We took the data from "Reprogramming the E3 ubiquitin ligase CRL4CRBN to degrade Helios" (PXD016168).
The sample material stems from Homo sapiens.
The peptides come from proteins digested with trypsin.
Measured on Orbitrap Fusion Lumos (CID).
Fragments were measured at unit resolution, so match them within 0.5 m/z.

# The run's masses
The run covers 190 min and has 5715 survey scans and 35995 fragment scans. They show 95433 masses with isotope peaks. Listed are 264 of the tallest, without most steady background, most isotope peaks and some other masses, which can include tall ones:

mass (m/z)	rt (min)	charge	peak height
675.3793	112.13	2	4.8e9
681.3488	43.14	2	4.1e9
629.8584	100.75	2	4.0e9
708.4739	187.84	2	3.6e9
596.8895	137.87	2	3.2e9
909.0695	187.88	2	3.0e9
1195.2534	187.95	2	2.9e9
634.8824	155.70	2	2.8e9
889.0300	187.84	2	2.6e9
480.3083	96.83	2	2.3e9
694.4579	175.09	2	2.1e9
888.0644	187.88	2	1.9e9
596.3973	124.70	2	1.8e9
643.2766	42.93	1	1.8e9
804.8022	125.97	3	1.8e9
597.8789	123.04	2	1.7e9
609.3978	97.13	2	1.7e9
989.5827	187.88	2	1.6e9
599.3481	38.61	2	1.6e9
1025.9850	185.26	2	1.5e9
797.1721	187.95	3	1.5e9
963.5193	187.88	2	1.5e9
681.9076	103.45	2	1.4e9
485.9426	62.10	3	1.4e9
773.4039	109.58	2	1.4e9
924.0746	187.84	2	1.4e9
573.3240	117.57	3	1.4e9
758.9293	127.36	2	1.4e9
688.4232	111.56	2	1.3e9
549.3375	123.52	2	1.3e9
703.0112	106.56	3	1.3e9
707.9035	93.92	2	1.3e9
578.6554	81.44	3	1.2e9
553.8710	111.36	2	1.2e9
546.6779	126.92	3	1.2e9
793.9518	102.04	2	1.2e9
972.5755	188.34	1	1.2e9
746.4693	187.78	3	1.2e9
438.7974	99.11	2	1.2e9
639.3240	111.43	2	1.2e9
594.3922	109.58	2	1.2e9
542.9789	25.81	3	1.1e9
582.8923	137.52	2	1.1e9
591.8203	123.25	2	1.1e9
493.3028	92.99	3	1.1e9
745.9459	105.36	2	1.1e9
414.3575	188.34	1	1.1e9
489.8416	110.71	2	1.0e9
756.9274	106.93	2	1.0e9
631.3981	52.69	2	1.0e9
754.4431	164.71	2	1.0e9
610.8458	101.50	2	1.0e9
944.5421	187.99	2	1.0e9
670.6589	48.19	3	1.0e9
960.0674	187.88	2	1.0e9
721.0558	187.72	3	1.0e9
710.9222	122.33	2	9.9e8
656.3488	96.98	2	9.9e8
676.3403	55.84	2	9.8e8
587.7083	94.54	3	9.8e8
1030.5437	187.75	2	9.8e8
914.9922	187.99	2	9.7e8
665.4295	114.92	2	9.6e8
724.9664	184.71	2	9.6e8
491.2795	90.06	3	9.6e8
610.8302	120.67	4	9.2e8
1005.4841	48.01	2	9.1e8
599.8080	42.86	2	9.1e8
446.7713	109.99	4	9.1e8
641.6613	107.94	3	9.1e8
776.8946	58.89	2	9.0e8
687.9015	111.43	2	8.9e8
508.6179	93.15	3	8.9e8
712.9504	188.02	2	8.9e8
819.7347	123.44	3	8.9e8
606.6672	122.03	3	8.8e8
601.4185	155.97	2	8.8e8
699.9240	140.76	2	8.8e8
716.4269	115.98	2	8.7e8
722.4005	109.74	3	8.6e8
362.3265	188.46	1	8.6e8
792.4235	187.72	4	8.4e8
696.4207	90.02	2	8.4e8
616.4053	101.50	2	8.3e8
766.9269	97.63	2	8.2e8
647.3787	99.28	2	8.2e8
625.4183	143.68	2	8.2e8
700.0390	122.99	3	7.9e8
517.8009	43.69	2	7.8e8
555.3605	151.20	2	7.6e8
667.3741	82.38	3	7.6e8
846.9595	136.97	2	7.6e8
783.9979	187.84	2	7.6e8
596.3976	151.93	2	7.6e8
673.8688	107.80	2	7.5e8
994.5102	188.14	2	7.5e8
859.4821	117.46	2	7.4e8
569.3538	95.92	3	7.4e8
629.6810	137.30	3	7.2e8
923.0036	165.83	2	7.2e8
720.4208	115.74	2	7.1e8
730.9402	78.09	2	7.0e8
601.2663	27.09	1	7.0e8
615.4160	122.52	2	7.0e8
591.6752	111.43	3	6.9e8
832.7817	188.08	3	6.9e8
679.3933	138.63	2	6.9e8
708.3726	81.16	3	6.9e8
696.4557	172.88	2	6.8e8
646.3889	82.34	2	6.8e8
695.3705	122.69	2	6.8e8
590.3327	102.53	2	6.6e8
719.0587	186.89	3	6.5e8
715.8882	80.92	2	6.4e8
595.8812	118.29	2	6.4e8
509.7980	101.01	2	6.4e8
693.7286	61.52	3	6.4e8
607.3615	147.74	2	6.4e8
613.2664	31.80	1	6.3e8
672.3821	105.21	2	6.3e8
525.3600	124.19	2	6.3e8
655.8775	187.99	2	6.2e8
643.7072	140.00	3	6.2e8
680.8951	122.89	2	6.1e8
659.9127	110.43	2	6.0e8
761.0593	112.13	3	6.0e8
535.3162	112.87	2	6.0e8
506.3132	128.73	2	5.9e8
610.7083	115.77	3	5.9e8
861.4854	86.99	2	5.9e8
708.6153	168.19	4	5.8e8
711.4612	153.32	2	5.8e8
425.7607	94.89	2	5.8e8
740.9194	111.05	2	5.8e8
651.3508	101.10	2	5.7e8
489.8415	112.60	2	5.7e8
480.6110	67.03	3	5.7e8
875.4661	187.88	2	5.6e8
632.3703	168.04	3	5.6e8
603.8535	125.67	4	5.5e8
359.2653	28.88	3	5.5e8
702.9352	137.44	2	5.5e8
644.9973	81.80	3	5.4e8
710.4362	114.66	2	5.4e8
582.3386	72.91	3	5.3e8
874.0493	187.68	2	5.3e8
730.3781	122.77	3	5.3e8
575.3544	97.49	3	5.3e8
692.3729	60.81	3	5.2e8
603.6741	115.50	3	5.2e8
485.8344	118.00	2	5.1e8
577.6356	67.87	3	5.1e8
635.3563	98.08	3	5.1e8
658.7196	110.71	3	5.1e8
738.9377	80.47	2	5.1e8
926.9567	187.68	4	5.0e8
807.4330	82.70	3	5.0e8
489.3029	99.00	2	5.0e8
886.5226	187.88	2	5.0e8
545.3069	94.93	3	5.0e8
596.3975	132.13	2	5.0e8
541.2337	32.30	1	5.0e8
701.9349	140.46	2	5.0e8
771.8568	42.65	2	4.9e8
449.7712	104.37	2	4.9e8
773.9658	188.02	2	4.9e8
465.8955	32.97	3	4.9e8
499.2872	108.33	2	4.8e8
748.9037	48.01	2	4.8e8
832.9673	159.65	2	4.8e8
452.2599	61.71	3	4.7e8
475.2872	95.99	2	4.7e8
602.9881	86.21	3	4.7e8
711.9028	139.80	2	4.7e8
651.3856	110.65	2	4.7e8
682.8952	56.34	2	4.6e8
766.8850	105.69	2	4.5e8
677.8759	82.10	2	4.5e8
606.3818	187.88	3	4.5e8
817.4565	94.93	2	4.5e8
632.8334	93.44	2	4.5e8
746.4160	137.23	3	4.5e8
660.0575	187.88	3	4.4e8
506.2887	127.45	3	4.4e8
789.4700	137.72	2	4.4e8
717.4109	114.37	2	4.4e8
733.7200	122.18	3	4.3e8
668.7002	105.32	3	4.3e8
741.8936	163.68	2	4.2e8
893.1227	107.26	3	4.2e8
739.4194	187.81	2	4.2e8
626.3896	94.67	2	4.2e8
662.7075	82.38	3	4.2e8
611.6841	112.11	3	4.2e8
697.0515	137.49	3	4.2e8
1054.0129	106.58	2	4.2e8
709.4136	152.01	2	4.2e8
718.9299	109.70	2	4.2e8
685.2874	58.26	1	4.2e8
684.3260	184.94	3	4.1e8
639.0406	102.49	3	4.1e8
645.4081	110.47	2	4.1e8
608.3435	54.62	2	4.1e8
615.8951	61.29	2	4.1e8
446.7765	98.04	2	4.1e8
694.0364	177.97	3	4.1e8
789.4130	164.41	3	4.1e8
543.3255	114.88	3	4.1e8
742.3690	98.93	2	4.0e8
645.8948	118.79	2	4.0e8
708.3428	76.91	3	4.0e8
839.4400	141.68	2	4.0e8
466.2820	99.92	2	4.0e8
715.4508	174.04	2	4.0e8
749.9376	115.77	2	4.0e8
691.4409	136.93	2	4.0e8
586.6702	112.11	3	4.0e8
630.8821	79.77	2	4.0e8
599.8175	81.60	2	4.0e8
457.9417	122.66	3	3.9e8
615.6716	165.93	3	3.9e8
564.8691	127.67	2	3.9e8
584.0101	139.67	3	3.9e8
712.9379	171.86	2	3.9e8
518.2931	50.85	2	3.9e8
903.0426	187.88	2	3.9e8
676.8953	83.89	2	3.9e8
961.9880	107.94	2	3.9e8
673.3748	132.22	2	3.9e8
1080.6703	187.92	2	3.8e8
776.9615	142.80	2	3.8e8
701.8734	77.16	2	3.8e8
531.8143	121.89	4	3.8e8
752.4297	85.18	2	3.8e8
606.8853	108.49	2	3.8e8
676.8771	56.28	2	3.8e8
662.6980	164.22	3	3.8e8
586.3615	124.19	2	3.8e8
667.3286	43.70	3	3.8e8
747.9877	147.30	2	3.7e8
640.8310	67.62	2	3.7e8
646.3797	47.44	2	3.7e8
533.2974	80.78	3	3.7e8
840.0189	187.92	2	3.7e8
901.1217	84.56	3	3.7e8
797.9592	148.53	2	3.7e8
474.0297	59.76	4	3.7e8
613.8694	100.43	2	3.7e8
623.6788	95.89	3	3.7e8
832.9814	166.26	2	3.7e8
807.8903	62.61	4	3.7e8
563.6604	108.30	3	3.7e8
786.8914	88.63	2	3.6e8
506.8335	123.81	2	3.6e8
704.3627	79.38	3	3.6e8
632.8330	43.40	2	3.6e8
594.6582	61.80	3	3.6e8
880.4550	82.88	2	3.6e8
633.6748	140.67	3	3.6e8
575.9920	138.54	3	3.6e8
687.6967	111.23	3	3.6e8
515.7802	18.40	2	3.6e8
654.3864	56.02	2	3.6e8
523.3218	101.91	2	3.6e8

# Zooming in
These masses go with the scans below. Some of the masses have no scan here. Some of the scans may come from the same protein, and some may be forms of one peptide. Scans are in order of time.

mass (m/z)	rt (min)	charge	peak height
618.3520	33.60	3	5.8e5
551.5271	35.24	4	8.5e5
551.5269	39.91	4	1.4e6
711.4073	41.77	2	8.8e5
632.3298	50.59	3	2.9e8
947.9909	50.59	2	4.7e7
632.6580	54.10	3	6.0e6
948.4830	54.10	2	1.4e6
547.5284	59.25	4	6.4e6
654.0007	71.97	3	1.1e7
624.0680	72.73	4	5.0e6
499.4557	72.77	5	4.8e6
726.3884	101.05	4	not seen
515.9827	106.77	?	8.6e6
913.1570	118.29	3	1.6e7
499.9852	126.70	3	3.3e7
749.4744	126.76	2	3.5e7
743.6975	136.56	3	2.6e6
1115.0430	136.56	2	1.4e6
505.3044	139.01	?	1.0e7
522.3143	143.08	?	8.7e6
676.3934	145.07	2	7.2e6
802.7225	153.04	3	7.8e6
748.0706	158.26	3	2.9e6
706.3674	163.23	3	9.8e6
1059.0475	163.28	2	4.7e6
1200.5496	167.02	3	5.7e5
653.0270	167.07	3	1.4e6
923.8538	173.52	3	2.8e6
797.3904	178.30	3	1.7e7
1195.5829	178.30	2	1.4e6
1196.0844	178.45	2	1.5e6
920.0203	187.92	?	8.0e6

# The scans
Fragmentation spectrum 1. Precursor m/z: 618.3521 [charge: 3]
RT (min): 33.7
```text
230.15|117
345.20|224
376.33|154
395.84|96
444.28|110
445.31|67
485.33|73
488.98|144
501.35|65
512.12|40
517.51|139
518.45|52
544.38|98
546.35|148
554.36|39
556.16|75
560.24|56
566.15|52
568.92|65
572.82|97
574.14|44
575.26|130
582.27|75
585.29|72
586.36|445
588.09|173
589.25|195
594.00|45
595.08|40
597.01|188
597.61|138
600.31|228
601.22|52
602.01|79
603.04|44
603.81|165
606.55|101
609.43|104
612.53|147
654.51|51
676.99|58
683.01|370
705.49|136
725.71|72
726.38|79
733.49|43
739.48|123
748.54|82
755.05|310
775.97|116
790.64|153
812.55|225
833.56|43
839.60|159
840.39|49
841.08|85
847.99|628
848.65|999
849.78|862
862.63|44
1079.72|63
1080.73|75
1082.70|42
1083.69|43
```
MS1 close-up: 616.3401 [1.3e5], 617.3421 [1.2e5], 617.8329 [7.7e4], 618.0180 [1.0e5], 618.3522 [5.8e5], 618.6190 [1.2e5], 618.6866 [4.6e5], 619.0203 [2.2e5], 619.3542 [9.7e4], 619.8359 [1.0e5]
Identified fragments: 376.33 y1 +K[TMT6plex]; 733.49 y2 +K[TMT6plex]; 790.64 y3 +G; 395.84 y3(2+); 488.98 y5(2+) +SV; 568.92 y6(2+) +C[Carbamidomethyl]; 676.99 y8(2+) +DT; 705.49 y9(2+) +G; 755.05 y10(2+) +V; 345.20 b1 +[TMT6plex]-D; 444.28 b2 +V; 501.35 b3 +G; 739.48 b10(2+); 612.53 prec-H2O(3+)
Potential peptides:
  [TMT6plex]-DVGDTC[Carbamidomethyl]SVGK[TMT6plex]K[TMT6plex] (firm)
Protein: Lysine-rich nucleolar protein 1 (KNOP1, Q1ED39)

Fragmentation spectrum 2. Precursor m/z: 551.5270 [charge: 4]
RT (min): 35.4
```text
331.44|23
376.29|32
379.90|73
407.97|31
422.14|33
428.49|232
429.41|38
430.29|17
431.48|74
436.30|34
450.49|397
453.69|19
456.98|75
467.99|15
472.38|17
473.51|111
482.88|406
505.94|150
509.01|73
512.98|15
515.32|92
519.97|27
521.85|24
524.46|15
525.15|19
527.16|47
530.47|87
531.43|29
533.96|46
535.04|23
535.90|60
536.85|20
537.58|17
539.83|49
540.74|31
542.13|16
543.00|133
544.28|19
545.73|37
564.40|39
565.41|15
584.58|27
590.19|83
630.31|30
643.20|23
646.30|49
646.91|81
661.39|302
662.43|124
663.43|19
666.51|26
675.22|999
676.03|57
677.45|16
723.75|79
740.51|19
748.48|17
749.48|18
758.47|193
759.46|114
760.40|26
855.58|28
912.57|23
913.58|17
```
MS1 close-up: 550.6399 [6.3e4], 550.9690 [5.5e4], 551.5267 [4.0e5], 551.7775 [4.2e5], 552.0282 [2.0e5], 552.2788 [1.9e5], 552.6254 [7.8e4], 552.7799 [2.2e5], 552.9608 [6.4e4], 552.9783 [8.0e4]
Identified fragments: 436.30 y3 +FNR; 564.40 y4 +Q; 661.39 y5 +P; 758.47 y6 +P; 855.58 y7 +P; 428.49 y7(2+); 912.57 y8 +G; 515.32 b3 +[TMT6plex]-GMP; 675.22 b11(2+); 450.49 b11(3+); 482.88 b12(3+) +P; 590.19 b15(3+) +PPQ; 565.41 y4 iso1; 662.43 y5 iso1; 759.46 y6 iso1; 913.58 y8 iso1
Potential peptides:
  [TMT6plex]-GMPNHIHM[Oxidation]GAGPPPQFNR (good)
  [TMT6plex]-GM[Oxidation]PNHIHMGAGPPPQFNR (speculative)
The doubt is over which residue is modified.
Protein: Protein CASC3 (CASC3, O15234)

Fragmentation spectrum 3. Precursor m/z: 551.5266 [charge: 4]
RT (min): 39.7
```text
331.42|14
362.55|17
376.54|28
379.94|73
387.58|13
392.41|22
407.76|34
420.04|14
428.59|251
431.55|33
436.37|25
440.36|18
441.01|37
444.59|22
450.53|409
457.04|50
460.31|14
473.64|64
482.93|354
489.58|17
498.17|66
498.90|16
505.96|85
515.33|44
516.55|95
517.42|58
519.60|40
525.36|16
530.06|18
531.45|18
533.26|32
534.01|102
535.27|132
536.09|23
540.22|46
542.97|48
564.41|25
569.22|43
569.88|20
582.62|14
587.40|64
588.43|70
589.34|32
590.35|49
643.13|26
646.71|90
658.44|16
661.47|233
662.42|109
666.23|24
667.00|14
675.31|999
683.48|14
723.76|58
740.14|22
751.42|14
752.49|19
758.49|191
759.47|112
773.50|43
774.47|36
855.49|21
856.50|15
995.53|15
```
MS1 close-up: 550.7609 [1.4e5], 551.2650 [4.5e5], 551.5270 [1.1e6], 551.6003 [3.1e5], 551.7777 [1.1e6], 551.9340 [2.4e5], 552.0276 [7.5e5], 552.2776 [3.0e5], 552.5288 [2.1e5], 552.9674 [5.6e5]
Same precursor as scan 2, but 4 min later. Shared peaks include that scan's b11(3+), b12(3+), y3, y4, y5, y6, y7 and y7(2+).
Identified fragments: 436.37 y3 +FNR; 564.41 y4 +Q; 661.47 y5 +P; 758.49 y6 +P; 855.49 y7 +P; 428.59 y7(2+); 515.33 b3 +[TMT6plex]-GMP; 646.71 b10(2+); 675.31 b11(2+) +G; 450.53 b11(3+); 482.93 b12(3+) +P; 662.42 y5 iso1; 759.47 y6 iso1; 856.50 y7 iso1
Potential peptides:
  [TMT6plex]-GMPNHIHM[Oxidation]GAGPPPQFNR (fair)
  [TMT6plex]-GM[Oxidation]PNHIHMGAGPPPQFNR (speculative)
The doubt is over which residue is modified.
Protein: Protein CASC3 (CASC3, O15234)

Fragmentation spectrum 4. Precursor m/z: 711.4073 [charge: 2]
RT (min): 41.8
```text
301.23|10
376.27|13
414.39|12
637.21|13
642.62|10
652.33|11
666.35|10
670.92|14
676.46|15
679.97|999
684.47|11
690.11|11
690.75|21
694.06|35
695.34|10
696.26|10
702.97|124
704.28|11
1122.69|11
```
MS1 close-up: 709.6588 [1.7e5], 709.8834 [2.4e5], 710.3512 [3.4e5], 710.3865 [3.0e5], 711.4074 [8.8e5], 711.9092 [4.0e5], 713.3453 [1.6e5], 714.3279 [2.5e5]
Identified fragments: 376.27 y1 +K[TMT6plex]; 652.33 y3 +M[Oxidation]E; 301.23 b1 +[TMT6plex]-A
Potential peptides:
  [TMT6plex]-ALVEQM[Oxidation]EK[TMT6plex] (good)
Protein: Dual E2 ubiquitin-conjugating enzyme/E3 ubiquitin-protein ligase BIRC6 (BIRC6, Q9NR09)

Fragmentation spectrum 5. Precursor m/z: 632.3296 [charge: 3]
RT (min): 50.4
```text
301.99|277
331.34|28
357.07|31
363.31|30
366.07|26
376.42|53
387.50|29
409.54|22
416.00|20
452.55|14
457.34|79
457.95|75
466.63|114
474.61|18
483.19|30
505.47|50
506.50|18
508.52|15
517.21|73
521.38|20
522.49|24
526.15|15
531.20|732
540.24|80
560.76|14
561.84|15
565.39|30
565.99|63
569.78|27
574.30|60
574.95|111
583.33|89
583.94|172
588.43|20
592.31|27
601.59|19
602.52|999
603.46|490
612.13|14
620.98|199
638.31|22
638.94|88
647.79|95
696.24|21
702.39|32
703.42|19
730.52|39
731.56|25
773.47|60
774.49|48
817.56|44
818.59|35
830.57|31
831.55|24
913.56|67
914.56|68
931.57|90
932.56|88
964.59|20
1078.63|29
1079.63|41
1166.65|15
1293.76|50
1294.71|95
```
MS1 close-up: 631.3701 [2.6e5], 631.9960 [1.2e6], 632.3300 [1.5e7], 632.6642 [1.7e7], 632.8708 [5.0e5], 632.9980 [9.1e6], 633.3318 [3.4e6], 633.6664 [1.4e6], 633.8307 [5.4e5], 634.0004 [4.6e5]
Identified fragments: 376.42 y1 +K[TMT6plex]; 505.47 y2 +E; 602.52 y3 +P; 301.99 y3(2+); 730.52 y4 +Q; 817.56 y5 +S; 409.54 y5(2+); 483.19 y6(2+) +F; 331.34 b1 +[TMT6plex]-T; 588.43 b3 +PC[Carbamidomethyl]; 702.39 b4 +N; 773.47 b5 +A; 830.57 b6 +G; 931.57 b7 +T; 466.63 b7(2+); 1078.63 b8 +F; 540.24 b8(2+); 583.33 b9(2+) +S; 1293.76 b10 +Q; 647.79 b10(2+); 913.56 b7-H2O; 914.56 b7-NH3; 457.34 b7-H2O(2+); 531.20 b8-H2O(2+); 506.50 y2 iso1; 603.46 y3 iso1; 703.42 b4 iso1
Potential peptides:
  [TMT6plex]-TPC[Carbamidomethyl]NAGTFSQPEK[TMT6plex] (firm)
Protein: Mitotic checkpoint protein BUB3 (BUB3, O43684)

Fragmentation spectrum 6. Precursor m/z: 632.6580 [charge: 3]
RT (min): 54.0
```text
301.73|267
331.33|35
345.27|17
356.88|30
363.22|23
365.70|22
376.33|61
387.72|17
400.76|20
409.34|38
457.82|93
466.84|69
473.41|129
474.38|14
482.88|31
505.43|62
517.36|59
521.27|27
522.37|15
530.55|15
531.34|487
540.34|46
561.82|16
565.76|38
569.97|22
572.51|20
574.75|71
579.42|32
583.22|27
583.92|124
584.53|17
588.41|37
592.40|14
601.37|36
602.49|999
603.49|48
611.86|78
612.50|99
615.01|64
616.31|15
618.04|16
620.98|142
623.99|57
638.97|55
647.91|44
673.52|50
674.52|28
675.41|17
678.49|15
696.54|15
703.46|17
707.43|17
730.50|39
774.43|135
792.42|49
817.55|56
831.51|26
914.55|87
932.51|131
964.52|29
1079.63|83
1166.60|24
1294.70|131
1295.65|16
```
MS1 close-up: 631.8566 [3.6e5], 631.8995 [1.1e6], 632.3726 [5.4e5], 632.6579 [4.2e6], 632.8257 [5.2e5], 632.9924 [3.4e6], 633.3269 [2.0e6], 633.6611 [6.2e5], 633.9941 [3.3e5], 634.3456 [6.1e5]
Relative to scan 5, the neutral mass is about 0.99 Da heavier. Shared peaks include that scan's y1, y2, y3, y3(2+), y4, y5, y5(2+) and y6(2+).
Identified fragments: 376.33 y1 +K[TMT6plex]; 505.43 y2 +E; 602.49 y3 +P; 301.73 y3(2+); 730.50 y4 +Q; 817.55 y5 +S; 409.34 y5(2+); 964.52 y6 +F; 482.88 y6(2+); 331.33 b1 +[TMT6plex]-T; 588.41 b3 +PC[Carbamidomethyl]; 703.46 b4 +N[Deamidated]; 774.43 b5 +A; 831.51 b6 +G; 932.51 b7 +T; 466.84 b7(2+); 1079.63 b8 +F; 540.34 b8(2+); 1166.60 b9 +S; 583.92 b9(2+); 1294.70 b10 +Q; 647.91 b10(2+); 914.55 b7-H2O; 457.82 b7-H2O(2+); 531.34 b8-H2O(2+); 638.97 b10-H2O(2+); 603.49 y3 iso1; 1295.65 b10 iso1
Potential peptides:
  [TMT6plex]-TPC[Carbamidomethyl]N[Deamidated]AGTFSQPEK[TMT6plex] (firm)
Protein: Mitotic checkpoint protein BUB3 (BUB3, O43684)

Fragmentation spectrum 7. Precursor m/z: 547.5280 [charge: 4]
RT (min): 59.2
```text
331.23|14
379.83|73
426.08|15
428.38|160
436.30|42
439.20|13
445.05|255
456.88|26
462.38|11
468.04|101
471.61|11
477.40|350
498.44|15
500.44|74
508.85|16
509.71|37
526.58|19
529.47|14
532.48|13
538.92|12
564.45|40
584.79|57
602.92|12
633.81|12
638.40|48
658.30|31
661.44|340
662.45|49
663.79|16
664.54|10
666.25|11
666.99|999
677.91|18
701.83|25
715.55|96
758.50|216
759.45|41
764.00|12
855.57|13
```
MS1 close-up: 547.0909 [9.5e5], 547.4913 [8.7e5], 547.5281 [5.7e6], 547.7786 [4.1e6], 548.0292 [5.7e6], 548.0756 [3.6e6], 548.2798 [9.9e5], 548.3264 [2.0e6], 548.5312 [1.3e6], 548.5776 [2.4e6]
Against scan 2, the neutral mass is about 16.00 Da lighter. The peaks in common include scan 2's y3, y4, y5, y6 and y7(2+). Moved by the same mass, divided by the ion's charge: that scan's b11(2+) to 666.99, b11(3+) to 445.05, b12(3+) to 477.40.
Identified fragments: 436.30 y3 +FNR; 564.45 y4 +Q; 661.44 y5 +P; 758.50 y6 +P; 379.83 y6(2+); 428.38 y7(2+) +P; 456.88 y8(2+) +G; 638.40 b10(2+); 666.99 b11(2+) +G; 445.05 b11(3+); 715.55 b12(2+) +P; 477.40 b12(3+); 662.45 y5 iso1; 759.45 y6 iso1
Potential peptides:
  [TMT6plex]-GMPNHIHMGAGPPPQFNR (firm)
Protein: Protein CASC3 (CASC3, O15234)

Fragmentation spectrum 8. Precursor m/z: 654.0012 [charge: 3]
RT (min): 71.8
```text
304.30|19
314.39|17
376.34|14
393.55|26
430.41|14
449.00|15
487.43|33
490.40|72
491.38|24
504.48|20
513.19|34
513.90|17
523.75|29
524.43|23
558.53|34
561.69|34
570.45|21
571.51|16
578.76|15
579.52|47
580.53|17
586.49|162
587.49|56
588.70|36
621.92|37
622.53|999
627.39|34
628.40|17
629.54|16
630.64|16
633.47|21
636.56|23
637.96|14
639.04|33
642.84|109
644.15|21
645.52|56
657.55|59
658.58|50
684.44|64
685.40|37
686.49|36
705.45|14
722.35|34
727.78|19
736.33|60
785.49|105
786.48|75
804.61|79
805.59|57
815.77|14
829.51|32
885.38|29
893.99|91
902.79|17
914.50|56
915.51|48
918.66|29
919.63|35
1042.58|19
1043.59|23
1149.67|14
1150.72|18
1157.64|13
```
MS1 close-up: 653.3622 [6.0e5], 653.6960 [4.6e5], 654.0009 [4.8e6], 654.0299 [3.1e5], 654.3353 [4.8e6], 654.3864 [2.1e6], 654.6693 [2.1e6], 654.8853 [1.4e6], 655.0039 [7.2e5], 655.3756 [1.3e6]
Identified fragments: 490.40 y3 +WER; 627.39 y4 +H; 684.44 y5 +G; 785.49 y6 +T; 914.50 y7 +E; 1042.58 y8 +Q; 487.43 b3 +[TMT6plex]-TVG; 586.49 b4 +V; 657.55 b5 +A; 804.61 b6 +F; 918.66 b7 +N; 639.04 b10(2+) +QET; 558.53 a4; 491.38 y3 iso1; 587.49 b4 iso1; 628.40 y4 iso1; 685.40 y5 iso1
Potential peptides:
  [TMT6plex]-TVGVAFNQETGHWER (firm)
Protein: Activating molecule in BECN1-regulated autophagy protein 1 (AMBRA1, Q9C0C7)

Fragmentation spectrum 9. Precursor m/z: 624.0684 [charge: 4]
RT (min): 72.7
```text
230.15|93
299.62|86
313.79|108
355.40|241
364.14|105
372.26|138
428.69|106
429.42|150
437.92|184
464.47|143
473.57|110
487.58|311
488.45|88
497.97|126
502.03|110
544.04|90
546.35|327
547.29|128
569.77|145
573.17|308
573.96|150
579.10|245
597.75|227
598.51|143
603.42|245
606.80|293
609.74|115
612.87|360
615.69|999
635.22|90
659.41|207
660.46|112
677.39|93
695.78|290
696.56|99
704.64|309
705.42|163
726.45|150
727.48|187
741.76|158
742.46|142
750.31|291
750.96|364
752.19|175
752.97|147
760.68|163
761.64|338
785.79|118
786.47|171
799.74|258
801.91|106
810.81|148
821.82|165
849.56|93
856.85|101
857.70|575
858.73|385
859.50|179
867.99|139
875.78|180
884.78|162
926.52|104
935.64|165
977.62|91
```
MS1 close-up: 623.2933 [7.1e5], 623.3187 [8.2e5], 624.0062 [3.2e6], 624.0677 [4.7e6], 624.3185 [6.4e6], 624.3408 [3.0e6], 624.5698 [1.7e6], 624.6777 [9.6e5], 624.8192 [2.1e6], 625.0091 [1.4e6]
Identified fragments: 546.35 y5; 659.41 y6 +L; 704.64 y12(2+); 313.79 b3(2+) +[TMT6plex]-HC[Carbamidomethyl]V; 727.48 b4 +T; 437.92 b5(2+) +F; 487.58 b6(2+) +V; 544.04 b7(2+) +L; 742.46 y7-H2O; 547.29 y5 iso1; 660.46 y6 iso1
Potential peptides:
  [TMT6plex]-HC[Carbamidomethyl]VTFVLHEEDHTLGNSLR (firm)
Protein: DNA-directed RNA polymerases I and III subunit RPAC2 (POLR1D, P0DPB6)

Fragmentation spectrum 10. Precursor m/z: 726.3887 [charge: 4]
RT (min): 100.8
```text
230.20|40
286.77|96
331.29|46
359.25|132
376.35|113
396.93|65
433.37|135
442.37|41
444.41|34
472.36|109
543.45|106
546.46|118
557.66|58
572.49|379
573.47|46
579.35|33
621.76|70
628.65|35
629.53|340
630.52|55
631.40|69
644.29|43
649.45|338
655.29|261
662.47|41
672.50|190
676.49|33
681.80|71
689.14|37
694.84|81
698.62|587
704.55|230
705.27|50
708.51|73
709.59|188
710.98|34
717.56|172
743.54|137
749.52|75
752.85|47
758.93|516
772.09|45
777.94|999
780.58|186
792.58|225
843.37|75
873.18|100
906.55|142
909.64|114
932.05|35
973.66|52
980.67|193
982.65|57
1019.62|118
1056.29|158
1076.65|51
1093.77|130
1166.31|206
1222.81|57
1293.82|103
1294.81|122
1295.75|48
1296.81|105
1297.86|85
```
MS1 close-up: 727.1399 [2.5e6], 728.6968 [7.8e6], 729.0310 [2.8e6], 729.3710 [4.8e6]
Identified fragments: 376.35 y1 +K[TMT6plex]; 629.53 y4 +GPV; 792.58 y5 +Y; 396.93 y5(2+); 932.05 b15(2+); 982.65 b16(2+) +T; 1056.29 b17(2+) +F; 704.55 b17(3+); 758.93 b18(3+) +Y; 359.25 y1-NH3; 1093.77 y8-H2O; 973.66 b16-H2O(2+); 286.77 y3(2+) or b3(2+); 572.49 y3 or b3; 777.94 y19(3+) or b19(3+); 1166.31 b19(2+) or y19(2+); 630.52 y4 iso1
Potential peptides:
  [TMT6plex]-QLTLQHHM[Oxidation]GSADLNATFYGPVK[TMT6plex] (good)
Protein: Cullin-3 (CUL3, Q13618)

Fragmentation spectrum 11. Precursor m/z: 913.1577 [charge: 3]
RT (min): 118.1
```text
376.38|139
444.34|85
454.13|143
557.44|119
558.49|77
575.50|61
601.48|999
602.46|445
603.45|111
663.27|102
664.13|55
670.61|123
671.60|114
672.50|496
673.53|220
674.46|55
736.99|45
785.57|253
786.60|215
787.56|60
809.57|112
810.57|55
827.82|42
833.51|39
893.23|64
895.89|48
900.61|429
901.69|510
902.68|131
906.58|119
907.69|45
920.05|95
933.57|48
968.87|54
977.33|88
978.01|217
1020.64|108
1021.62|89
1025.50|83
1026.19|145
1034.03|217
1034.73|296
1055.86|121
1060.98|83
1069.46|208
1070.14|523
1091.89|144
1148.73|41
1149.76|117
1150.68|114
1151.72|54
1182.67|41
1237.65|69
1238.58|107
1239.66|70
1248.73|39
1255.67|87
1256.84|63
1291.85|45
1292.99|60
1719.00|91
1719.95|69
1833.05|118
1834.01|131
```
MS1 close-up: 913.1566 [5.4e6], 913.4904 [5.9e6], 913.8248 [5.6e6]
Identified fragments: 376.38 y1 +K[TMT6plex]; 601.48 y3 +PQ; 672.50 y4 +A; 809.57 y5 +H; 906.58 y6 +P; 454.13 y6(2+); 1020.64 y7 +N; 1149.76 y8 +E; 1248.73 y9 +V; 827.82 y13(2+); 977.33 y16(2+) +DPS; 1034.73 y17(2+) +D; 444.34 b2 +[TMT6plex]-TL; 557.44 b3 +I; 670.61 b4 +I; 785.57 b5 +D; 900.61 b6 +D; 1255.67 b10; 1069.46 b18(2+); 1237.65 b10-H2O; 602.46 y3 iso1; 673.53 y4 iso1; 810.57 y5 iso1; 1021.62 y7 iso1; 1256.84 b10 iso1
Potential peptides:
  [TMT6plex]-TLIIDDPSGNSFVENPHAPQK[TMT6plex] (firm)
Protein: Zinc finger protein ZPR1 (ZPR1, O75312)

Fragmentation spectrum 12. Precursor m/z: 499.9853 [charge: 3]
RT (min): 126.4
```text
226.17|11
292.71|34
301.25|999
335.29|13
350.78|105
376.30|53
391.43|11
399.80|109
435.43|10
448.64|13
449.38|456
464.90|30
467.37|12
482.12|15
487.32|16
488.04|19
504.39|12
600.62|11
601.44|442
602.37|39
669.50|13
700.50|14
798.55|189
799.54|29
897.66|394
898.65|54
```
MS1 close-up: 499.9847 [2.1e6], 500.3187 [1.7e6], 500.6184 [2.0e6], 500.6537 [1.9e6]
Identified fragments: 376.30 y1 +K[TMT6plex]; 504.39 y2 +Q; 601.44 y3 +P; 301.25 y3(2+); 700.50 y4 +V; 350.78 y4(2+); 464.90 y6(2+) +VE; 669.50 b4; 798.55 b5 +E; 399.80 b5(2+); 897.66 b6 +V; 449.38 b6(2+); 602.37 y3 iso1; 799.54 b5 iso1; 898.65 b6 iso1
Potential peptides:
  [TMT6plex]-LLNVEVPQK[TMT6plex] (firm)
Protein: Inner centromere protein (INCENP, Q9NQS7)

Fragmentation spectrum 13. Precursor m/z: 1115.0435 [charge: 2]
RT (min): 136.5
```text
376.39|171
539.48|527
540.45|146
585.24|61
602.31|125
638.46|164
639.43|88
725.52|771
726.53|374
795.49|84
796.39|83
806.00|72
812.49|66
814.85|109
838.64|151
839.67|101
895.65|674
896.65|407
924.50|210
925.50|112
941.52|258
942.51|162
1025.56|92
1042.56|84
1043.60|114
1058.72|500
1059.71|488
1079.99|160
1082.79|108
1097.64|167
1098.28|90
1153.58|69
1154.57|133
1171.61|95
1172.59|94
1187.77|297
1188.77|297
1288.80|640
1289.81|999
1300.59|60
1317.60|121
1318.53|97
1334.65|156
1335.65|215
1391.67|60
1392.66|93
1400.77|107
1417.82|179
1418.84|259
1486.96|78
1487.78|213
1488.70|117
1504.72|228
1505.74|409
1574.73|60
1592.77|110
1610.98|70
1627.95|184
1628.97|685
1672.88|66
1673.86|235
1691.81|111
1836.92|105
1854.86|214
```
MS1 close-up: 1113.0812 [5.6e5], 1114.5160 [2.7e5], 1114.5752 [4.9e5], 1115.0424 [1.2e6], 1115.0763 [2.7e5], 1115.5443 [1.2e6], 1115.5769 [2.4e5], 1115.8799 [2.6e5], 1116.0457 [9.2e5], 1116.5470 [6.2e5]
Identified fragments: 376.39 y1 +K[TMT6plex]; 539.48 y2 +Y; 638.46 y3 +V; 725.52 y4 +S; 838.64 y5 +L; 895.65 y6 +G; 1058.72 y7 +Y; 1187.77 y8 +E; 1288.80 y9 +T; 1417.82 y10 +E; 1627.95 y12 +PL; 814.85 y12(2+); 602.31 b5; 812.49 b7 +PL; 941.52 b8 +E; 1042.56 b9 +T; 1171.61 b10 +E; 1334.65 b11 +Y; 1391.67 b12 +G; 1504.72 b13 +L; 1400.77 y10-NH3; 1610.98 y12-NH3; 585.24 b5-NH3; 795.49 b7-NH3; 924.50 b8-NH3; 1025.56 b9-NH3; 1153.58 b10-H2O; 1154.57 b10-NH3; 1317.60 b11-NH3; 1487.78 b13-NH3; 1574.73 b14-NH3; 1672.88 b15-H2O; 1673.86 b15-NH3; 1836.92 b16-NH3; 540.45 y2 iso1; 639.43 y3 iso1; 726.53 y4 iso1; 839.67 y5 iso1; 896.65 y6 iso1; 925.50 b8-NH3 iso1; 942.51 b8 iso1; 1318.53 b11-NH3 iso1; 1488.70 b13-NH3 iso1
Potential peptides:
  DEENNPLETEYGLSVYK[TMT6plex] (firm)
Protein: DNA replication licensing factor MCM3 (MCM3, P25205)

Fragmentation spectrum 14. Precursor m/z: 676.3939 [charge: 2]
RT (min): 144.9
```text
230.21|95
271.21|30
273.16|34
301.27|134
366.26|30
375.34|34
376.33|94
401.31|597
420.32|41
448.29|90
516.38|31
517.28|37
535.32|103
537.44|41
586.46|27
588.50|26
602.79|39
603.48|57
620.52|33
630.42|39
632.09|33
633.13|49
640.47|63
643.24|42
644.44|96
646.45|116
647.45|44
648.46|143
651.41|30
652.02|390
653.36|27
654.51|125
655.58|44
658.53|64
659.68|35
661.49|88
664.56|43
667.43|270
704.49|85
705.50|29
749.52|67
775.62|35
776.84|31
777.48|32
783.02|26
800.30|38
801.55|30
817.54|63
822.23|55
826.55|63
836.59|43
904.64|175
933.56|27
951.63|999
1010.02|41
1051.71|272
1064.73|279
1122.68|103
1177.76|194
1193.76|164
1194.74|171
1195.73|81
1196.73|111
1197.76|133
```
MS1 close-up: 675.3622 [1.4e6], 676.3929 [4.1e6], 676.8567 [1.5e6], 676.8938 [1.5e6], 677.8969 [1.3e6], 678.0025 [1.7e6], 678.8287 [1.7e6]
Identified fragments: 401.31 y3 +LIR; 516.38 y4 +D; 603.48 y5 +S; 704.49 y6 +T; 817.54 y7 +L; 904.64 y8 +S; 1051.71 y9 +F; 301.27 b1 +[TMT6plex]-A; 448.29 b2 +F; 535.32 b3 +S; 648.46 b4 +L; 749.52 b5 +T; 836.59 b6 +S; 951.63 b7 +D; 1064.73 b8 +L; 1177.76 b9 +I; 271.21 y2-NH3; 586.46 y5-NH3; 630.42 b4-H2O; 933.56 b7-H2O; 420.32 a2; 620.52 a4; 667.43 prec-H2O(2+); 705.50 y6 iso1
Potential peptides:
  [TMT6plex]-AFSLTSDLIR (firm)
Protein: Zinc finger and SCAN domain-containing protein 26 (ZSCAN26, Q16670)

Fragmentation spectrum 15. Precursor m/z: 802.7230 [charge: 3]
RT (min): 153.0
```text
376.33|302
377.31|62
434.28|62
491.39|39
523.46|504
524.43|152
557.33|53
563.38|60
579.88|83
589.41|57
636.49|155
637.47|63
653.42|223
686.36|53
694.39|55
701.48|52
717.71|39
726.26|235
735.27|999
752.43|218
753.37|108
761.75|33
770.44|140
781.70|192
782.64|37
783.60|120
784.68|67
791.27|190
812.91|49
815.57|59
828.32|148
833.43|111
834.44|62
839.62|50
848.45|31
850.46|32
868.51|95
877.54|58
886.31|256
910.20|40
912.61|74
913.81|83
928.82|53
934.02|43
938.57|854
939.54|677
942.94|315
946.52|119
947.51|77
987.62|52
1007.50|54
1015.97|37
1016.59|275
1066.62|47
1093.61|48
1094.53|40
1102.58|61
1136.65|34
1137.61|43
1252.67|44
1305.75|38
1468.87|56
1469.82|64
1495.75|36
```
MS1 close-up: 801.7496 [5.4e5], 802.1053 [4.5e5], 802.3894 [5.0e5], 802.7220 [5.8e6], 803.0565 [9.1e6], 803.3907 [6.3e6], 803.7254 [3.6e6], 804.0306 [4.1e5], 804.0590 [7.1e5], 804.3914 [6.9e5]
Identified fragments: 376.33 y1 +K[TMT6plex]; 523.46 y2 +F; 636.49 y3 +L; 783.60 y4 +M[Oxidation]; 912.61 y5 +E; 686.36 y9(2+); 1468.87 y10 +P; 735.27 y10(2+); 828.32 y11(2+) +W; 589.41 b3 +[TMT6plex]-C[Carbamidomethyl]AQ; 752.43 b4 +Y; 938.57 b5 +W; 1136.65 b7 +PT; 886.31 b12(2+); 1015.97 b14(2+) +LF; 1137.61 y7-H2O; 1252.67 y8-H2O; 377.31 y1 iso1; 524.43 y2 iso1; 637.47 y3 iso1; 753.37 b4 iso1; 784.68 y4 iso1; 1469.82 y10 iso1
Potential peptides:
  [TMT6plex]-C[Carbamidomethyl]AQYWPTDDQEM[Oxidation]LFK[TMT6plex] (firm)
Protein: Tyrosine-protein phosphatase non-receptor type 2 (PTPN2, P17706)

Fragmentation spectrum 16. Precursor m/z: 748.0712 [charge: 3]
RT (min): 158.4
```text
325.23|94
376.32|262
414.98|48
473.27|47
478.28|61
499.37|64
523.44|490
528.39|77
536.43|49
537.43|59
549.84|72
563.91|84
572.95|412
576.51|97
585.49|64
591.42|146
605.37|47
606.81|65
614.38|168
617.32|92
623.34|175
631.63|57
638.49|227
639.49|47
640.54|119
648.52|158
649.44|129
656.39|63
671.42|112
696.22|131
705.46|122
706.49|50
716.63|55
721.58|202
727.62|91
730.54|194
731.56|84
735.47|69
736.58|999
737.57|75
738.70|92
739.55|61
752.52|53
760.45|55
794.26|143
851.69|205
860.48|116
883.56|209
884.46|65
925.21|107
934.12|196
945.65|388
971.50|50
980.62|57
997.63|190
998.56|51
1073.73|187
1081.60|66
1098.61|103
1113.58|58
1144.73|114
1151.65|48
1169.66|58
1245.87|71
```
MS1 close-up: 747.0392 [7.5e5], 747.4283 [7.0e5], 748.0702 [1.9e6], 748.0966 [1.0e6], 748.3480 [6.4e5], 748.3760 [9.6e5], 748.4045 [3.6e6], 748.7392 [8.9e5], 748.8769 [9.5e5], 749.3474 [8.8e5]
Identified fragments: 376.32 y1 +K[TMT6plex]; 523.44 y2 +F; 638.49 y3 +D; 752.52 y4 +N; 883.56 y5 +M; 997.63 y6 +N; 499.37 y6(2+); 1098.61 y7 +T; 549.84 y7(2+); 1169.66 y8 +A; 585.49 y8(2+); 478.28 b2 +[TMT6plex]-TF; 591.42 b3 +I; 648.52 b4 +G; 945.65 b7 +TPV; 1073.73 b8 +Q; 537.43 b8(2+); 1144.73 b9 +A; 572.95 b9(2+); 1245.87 b10 +T; 623.34 b10(2+); 860.48 b14(2+); 934.12 b15(2+) +F; 735.47 y4-NH3; 980.62 y6-NH3; 1081.60 y7-NH3; 1151.65 y8-H2O; 576.51 y8-H2O(2+); 640.54 y9-H2O(2+); 738.70 y11-H2O(2+); 528.39 b8-H2O(2+); 563.91 b9-H2O(2+); 671.42 b11-H2O(2+); 851.69 b14-H2O(2+); 925.21 b15-H2O(2+); 721.58 a5; 639.49 y3 iso1; 884.46 y5 iso1; 998.56 y6 iso1
Potential peptides:
  [TMT6plex]-TFIGTPVQATNMNDFK[TMT6plex] (firm)
Protein: Thioredoxin-like protein 1 (TXNL1, O43396)

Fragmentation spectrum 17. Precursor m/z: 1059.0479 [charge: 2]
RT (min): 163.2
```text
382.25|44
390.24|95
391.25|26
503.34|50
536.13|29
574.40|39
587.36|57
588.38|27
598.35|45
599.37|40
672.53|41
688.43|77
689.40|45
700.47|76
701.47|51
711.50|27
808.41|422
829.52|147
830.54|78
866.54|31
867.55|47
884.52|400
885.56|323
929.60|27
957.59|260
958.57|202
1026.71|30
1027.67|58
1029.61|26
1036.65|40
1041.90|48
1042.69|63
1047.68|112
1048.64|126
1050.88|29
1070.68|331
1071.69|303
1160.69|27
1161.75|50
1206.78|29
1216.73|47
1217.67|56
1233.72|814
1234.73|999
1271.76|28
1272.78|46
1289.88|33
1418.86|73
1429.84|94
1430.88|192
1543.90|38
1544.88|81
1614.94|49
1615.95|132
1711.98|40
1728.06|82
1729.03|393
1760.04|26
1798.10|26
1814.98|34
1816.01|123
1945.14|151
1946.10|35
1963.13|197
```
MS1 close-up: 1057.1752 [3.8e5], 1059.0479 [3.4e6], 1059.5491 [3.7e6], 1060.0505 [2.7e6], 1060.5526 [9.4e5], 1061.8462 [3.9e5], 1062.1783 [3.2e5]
Identified fragments: 390.24 y3 +SFH; 503.34 y4 +I; 574.40 y5 +A; 688.43 y6 +N; 884.52 y8 +PV; 1047.68 y9 +Y; 1160.69 y10 +I; 587.36 b3 +[TMT6plex]-ENN; 700.47 b4 +I; 829.52 b5 +E; 957.59 b6 +Q; 1070.68 b7 +I; 1233.72 b8 +Y; 1429.84 b10 +PV; 1543.90 b11 +N; 1614.94 b12 +A; 1728.06 b13 +I; 1814.98 b14 +S; 866.54 y8-H2O; 867.55 y8-NH3; 1029.61 y9-H2O; 1271.76 y11-NH3; 1216.73 b8-NH3; 1798.10 b14-NH3; 1945.14 b15-NH3; 672.53 a4; 929.60 a6; 1042.69 a7; 391.25 y3 iso1; 588.38 b3 iso1; 689.40 y6 iso1; 830.54 b5 iso1; 958.57 b6 iso1; 1946.10 b15-NH3 iso1
Potential peptides:
  [TMT6plex]-ENNIEQIYPVNAISFH (firm)
Protein: Mitotic checkpoint protein BUB3 (BUB3, O43684)

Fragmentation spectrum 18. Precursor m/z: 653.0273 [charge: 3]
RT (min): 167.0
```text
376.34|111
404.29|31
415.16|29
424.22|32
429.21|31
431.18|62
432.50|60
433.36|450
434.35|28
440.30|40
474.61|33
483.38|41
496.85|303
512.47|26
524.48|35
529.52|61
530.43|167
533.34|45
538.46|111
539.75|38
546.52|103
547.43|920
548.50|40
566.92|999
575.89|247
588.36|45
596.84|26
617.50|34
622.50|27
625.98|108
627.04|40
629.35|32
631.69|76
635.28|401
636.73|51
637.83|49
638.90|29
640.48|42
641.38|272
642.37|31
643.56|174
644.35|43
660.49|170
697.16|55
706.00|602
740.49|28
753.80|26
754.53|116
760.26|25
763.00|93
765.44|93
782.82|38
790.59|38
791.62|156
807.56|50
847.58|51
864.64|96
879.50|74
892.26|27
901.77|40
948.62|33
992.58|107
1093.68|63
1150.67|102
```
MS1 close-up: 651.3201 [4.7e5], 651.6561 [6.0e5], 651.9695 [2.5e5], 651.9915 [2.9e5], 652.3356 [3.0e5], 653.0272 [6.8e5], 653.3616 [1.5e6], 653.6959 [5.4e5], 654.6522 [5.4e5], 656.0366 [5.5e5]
Identified fragments: 376.34 y1 +K[TMT6plex]; 433.36 y2 +G; 547.43 y3 +N; 660.49 y4 +L; 807.56 y5 +F; 404.29 y5(2+); 864.64 y6 +G; 483.38 y7(2+) +T; 765.44 b4; 879.50 b5 +N; 992.58 b6 +L; 496.85 b6(2+); 1093.68 b7 +T; 1150.67 b8 +G; 575.89 b8(2+); 706.00 b10(2+) +FL; 763.00 b11(2+) +N; 791.62 b12(2+) +G; 530.43 y3-NH3; 643.56 y4-NH3; 847.58 y6-NH3; 948.62 y7-NH3; 635.28 b3-NH3; 538.46 b7-H2O(2+); 566.92 b8-H2O(2+); 434.35 y2 iso1; 548.50 y3 iso1
Potential peptides:
  [TMT6plex]-M[Oxidation]M[Oxidation]QINLTGFLNGK[TMT6plex] (firm)
Protein: Serine/arginine repetitive matrix protein 1 (SRRM1, Q8IYB3)

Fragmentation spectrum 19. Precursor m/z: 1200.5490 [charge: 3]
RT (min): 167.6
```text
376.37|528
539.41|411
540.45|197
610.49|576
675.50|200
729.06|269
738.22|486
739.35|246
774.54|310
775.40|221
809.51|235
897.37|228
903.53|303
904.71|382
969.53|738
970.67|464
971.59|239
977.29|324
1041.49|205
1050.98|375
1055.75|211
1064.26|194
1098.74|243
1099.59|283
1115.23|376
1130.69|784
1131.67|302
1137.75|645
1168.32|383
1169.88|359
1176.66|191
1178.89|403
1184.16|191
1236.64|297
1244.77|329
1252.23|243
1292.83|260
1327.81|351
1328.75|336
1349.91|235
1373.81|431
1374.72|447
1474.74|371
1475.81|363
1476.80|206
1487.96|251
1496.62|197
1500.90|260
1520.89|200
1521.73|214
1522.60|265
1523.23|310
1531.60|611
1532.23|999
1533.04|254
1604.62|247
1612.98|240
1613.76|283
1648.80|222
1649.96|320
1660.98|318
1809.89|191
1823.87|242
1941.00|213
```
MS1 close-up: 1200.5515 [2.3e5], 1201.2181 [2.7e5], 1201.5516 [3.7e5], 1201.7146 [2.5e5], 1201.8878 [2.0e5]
Identified fragments: 376.37 y1 +K[TMT6plex]; 539.41 y2 +Y; 610.49 y3 +A; 809.51 y5 +AQ; 969.53 y6 +C[Carbamidomethyl]; 1098.74 y7 +E; 1327.81 y9 +QT; 1474.74 y10 +F; 738.22 y10(2+); 1660.98 y11 +W; 1178.89 y16(2+); 675.50 b5; 774.54 b6 +V; 903.53 b7 +E; 1130.69 b9 +NL; 1244.77 b10 +N; 1373.81 b11 +E; 1520.89 b12 +M[Oxidation]; 1648.80 b13 +Q; 1531.60 b24(2+); 1612.98 b25(2+) or y25-NH3(2+); 540.45 y2 iso1; 1131.67 b9 iso1; 1328.75 y9 iso1; 1374.72 b11 iso1; 1475.81 y10 iso1
Potential peptides:
  [TMT6plex]-EGTSAVENLNEM[Oxidation]QC[Carbamidomethyl]MWFQTEC[Carbamidomethyl]AQAYK[TMT6plex] (fair)
  [TMT6plex]-EGTSAVENLNEMQC[Carbamidomethyl]M[Oxidation]WFQTEC[Carbamidomethyl]AQAYK[TMT6plex] (speculative)
The doubt is over which residue is modified.
Protein: N-alpha-acetyltransferase 15, NatA auxiliary subunit (NAA15, Q9BXJ9)

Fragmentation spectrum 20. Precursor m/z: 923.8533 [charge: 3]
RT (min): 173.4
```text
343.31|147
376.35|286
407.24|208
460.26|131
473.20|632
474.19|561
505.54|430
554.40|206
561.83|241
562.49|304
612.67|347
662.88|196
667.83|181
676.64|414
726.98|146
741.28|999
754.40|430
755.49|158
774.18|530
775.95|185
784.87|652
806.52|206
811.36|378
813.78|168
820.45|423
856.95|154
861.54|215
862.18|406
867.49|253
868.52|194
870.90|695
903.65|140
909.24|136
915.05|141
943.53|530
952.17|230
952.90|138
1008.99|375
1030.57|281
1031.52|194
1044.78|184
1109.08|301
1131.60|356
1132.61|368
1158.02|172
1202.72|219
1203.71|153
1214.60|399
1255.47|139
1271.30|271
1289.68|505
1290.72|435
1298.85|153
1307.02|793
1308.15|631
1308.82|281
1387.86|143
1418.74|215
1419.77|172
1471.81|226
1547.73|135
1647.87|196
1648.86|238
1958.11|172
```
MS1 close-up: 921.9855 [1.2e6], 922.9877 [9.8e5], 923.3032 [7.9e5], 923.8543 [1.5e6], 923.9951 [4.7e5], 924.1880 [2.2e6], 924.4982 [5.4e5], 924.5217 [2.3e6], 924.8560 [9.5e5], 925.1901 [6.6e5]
Identified fragments: 554.40 y4; 754.40 y6 +AE; 867.49 y7 +I; 1030.57 y8 +Y; 1131.60 y9 +T; 1202.72 y10 +A; 1289.68 y11 +S; 1418.74 y12 +E; 774.18 y13(2+) +Q; 1647.87 y14 +T; 1158.02 y18(2+); 1214.60 y19(2+) +I; 343.31 b1 +[TMT6plex]-I; 813.78 b3 +IK[TMT6plex]; 505.54 b5(2+) +PV; 561.83 b6(2+) +L; 612.67 b7(2+) +T; 676.64 b8(2+) +Q; 741.28 b9(2+) +E; 784.87 b10(2+) +S; 820.45 b11(2+) +A; 870.90 b12(2+) +T; 952.17 b13(2+) +Y; 1008.99 b14(2+) +I; 1109.08 b16(2+) +AE; 861.54 b12-H2O(2+); 407.24 y3-H2O or b3(2+); 775.95 b10-H2O(2+) or b10-NH3(2+); 755.49 y6 iso1; 1031.52 y8 iso1; 1203.71 y10 iso1; 1290.72 y11 iso1; 1419.77 y12 iso1; 1648.86 y14 iso1
Potential peptides:
  [TMT6plex]-IIK[TMT6plex]PVLTQESATYIAEEYSR (firm)
Protein: DNA replication licensing factor MCM3 (MCM3, P25205)

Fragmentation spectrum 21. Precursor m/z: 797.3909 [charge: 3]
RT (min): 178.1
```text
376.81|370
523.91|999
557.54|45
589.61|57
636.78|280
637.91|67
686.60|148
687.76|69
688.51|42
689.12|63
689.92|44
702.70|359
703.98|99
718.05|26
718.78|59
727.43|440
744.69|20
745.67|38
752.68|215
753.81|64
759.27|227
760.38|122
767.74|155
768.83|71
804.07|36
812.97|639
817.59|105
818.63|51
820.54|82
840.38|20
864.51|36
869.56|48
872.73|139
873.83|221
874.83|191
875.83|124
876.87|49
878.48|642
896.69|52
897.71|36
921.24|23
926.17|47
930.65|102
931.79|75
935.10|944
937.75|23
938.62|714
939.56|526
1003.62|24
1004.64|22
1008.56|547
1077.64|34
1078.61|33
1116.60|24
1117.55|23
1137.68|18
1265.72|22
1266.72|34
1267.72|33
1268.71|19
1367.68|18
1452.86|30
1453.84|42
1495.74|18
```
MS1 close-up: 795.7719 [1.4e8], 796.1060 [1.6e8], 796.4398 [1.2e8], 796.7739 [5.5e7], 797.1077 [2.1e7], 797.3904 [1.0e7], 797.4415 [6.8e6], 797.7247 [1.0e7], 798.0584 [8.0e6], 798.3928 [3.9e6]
Relative to scan 15, the neutral mass is about 16.00 Da lighter. Recurring here: that scan's b3, b4, b5 and y3. Shifted by that mass: that scan's y4 to 767.74, y5 to 896.69, y10 to 1452.86.
Identified fragments: 636.78 y3 +LFK[TMT6plex]; 767.74 y4 +M; 896.69 y5 +E; 1452.86 y10; 589.61 b3 +[TMT6plex]-C[Carbamidomethyl]AQ; 752.68 b4 +Y; 938.62 b5 +W; 637.91 y3 iso1; 753.81 b4 iso1; 768.83 y4 iso1; 897.71 y5 iso1; 939.56 b5 iso1
Potential peptides:
  [TMT6plex]-C[Carbamidomethyl]AQYWPTDDQEMLFK[TMT6plex] (good)
Protein: Tyrosine-protein phosphatase non-receptor type 2 (PTPN2, P17706)

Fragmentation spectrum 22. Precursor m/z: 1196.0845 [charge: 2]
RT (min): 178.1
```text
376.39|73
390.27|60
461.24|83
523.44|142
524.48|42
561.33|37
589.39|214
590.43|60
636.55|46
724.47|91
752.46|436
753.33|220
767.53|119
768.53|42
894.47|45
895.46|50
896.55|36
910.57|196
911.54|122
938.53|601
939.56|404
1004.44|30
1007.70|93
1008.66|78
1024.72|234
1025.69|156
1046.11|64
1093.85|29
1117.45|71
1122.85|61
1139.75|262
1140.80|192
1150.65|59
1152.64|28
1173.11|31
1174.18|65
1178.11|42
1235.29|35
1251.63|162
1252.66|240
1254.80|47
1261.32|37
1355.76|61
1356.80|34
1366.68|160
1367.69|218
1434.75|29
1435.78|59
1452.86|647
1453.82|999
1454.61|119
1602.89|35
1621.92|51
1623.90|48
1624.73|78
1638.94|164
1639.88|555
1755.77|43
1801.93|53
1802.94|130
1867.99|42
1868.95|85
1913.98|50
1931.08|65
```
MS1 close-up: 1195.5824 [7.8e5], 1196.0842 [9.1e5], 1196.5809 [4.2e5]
Identified fragments: 376.39 y1 +K[TMT6plex]; 523.44 y2 +F; 636.55 y3 +L; 767.53 y4 +M; 1024.72 y6 +QE; 1139.75 y7 +D; 1254.80 y8 +D; 1355.76 y9 +T; 1452.86 y10 +P; 1638.94 y11 +W; 1801.93 y12 +Y; 390.27 b1 +[TMT6plex]-C[Carbamidomethyl]; 461.24 b2 +A; 589.39 b3 +Q; 752.46 b4 +Y; 938.53 b5 +W; 1251.63 b8 +PTD; 1366.68 b9 +D; 1623.90 b11 +QE; 1867.99 b13 +ML; 1434.75 y10-H2O; 1435.78 y10-NH3; 1621.92 y11-NH3; 724.47 a4; 910.57 a5; 1007.70 y6-NH3 or a6; 524.48 y2 iso1; 590.43 b3 iso1; 753.33 b4 iso1; 768.53 y4 iso1; 939.56 b5 iso1; 1025.69 y6 iso1; 1140.80 y7 iso1; 1356.80 y9 iso1
Potential peptides:
  [TMT6plex]-C[Carbamidomethyl]AQYWPTDDQEMLFK[TMT6plex] via the M+1 peak (firm)
Protein: Tyrosine-protein phosphatase non-receptor type 2 (PTPN2, P17706)

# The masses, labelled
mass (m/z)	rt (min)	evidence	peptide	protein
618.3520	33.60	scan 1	[TMT6plex]-DVGDTC[Carbamidomethyl]SVGK[TMT6plex]K[TMT6plex]	KNOP1
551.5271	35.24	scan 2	[TMT6plex]-GMPNHIHM[Oxidation]GAGPPPQFNR (site uncertain)	CASC3
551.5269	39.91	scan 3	[TMT6plex]-GMPNHIHM[Oxidation]GAGPPPQFNR (site uncertain)	CASC3
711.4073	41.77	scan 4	[TMT6plex]-ALVEQM[Oxidation]EK[TMT6plex]	BIRC6
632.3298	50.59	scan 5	[TMT6plex]-TPC[Carbamidomethyl]NAGTFSQPEK[TMT6plex]	BUB3
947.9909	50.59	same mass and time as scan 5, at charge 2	[TMT6plex]-TPC[Carbamidomethyl]NAGTFSQPEK[TMT6plex]	BUB3
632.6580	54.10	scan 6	[TMT6plex]-TPC[Carbamidomethyl]N[Deamidated]AGTFSQPEK[TMT6plex]	BUB3
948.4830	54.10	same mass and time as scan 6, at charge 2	[TMT6plex]-TPC[Carbamidomethyl]N[Deamidated]AGTFSQPEK[TMT6plex]	BUB3
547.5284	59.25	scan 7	[TMT6plex]-GMPNHIHMGAGPPPQFNR	CASC3
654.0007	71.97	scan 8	[TMT6plex]-TVGVAFNQETGHWER	AMBRA1
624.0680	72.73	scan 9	[TMT6plex]-HC[Carbamidomethyl]VTFVLHEEDHTLGNSLR	POLR1D
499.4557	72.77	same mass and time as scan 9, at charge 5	[TMT6plex]-HC[Carbamidomethyl]VTFVLHEEDHTLGNSLR	POLR1D
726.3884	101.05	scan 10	[TMT6plex]-QLTLQHHM[Oxidation]GSADLNATFYGPVK[TMT6plex]	CUL3
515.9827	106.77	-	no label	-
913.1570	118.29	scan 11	[TMT6plex]-TLIIDDPSGNSFVENPHAPQK[TMT6plex]	ZPR1
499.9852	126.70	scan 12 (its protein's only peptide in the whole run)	[TMT6plex]-LLNVEVPQK[TMT6plex]	INCENP (rests on one peptide)
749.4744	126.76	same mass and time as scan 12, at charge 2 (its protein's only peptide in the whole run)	[TMT6plex]-LLNVEVPQK[TMT6plex]	INCENP (rests on one peptide)
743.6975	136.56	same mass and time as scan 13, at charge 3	DEENNPLETEYGLSVYK[TMT6plex]	MCM3
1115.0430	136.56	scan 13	DEENNPLETEYGLSVYK[TMT6plex]	MCM3
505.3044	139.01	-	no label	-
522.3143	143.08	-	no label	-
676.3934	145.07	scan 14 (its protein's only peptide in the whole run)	[TMT6plex]-AFSLTSDLIR	ZSCAN26 (rests on one peptide)
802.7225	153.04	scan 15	[TMT6plex]-C[Carbamidomethyl]AQYWPTDDQEM[Oxidation]LFK[TMT6plex]	PTPN2
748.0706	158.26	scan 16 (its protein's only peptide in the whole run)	[TMT6plex]-TFIGTPVQATNMNDFK[TMT6plex]	TXNL1 (rests on one peptide)
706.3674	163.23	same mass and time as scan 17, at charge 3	[TMT6plex]-ENNIEQIYPVNAISFH	BUB3
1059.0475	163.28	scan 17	[TMT6plex]-ENNIEQIYPVNAISFH	BUB3
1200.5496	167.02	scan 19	[TMT6plex]-EGTSAVENLNEM[Oxidation]QC[Carbamidomethyl]MWFQTEC[Carbamidomethyl]AQAYK[TMT6plex] (site uncertain)	NAA15
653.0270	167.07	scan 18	[TMT6plex]-M[Oxidation]M[Oxidation]QINLTGFLNGK[TMT6plex]	SRRM1
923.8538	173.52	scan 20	[TMT6plex]-IIK[TMT6plex]PVLTQESATYIAEEYSR	MCM3
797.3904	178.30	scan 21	[TMT6plex]-C[Carbamidomethyl]AQYWPTDDQEMLFK[TMT6plex]	PTPN2
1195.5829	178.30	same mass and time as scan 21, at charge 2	[TMT6plex]-C[Carbamidomethyl]AQYWPTDDQEMLFK[TMT6plex]	PTPN2
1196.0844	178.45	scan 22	[TMT6plex]-C[Carbamidomethyl]AQYWPTDDQEMLFK[TMT6plex] via the M+1 peak	PTPN2
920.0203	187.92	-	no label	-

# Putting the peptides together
- Scans 5, 6 and 17: 2 peptides of Mitotic checkpoint protein BUB3 (BUB3, O43684). These scans cover residues 127-139 and 228-243 of its 328 residues.
- Scans 13 and 20: 2 peptides of DNA replication licensing factor MCM3 (MCM3, P25205). These scans cover residues 178-194 and 577-596 of its 808 residues.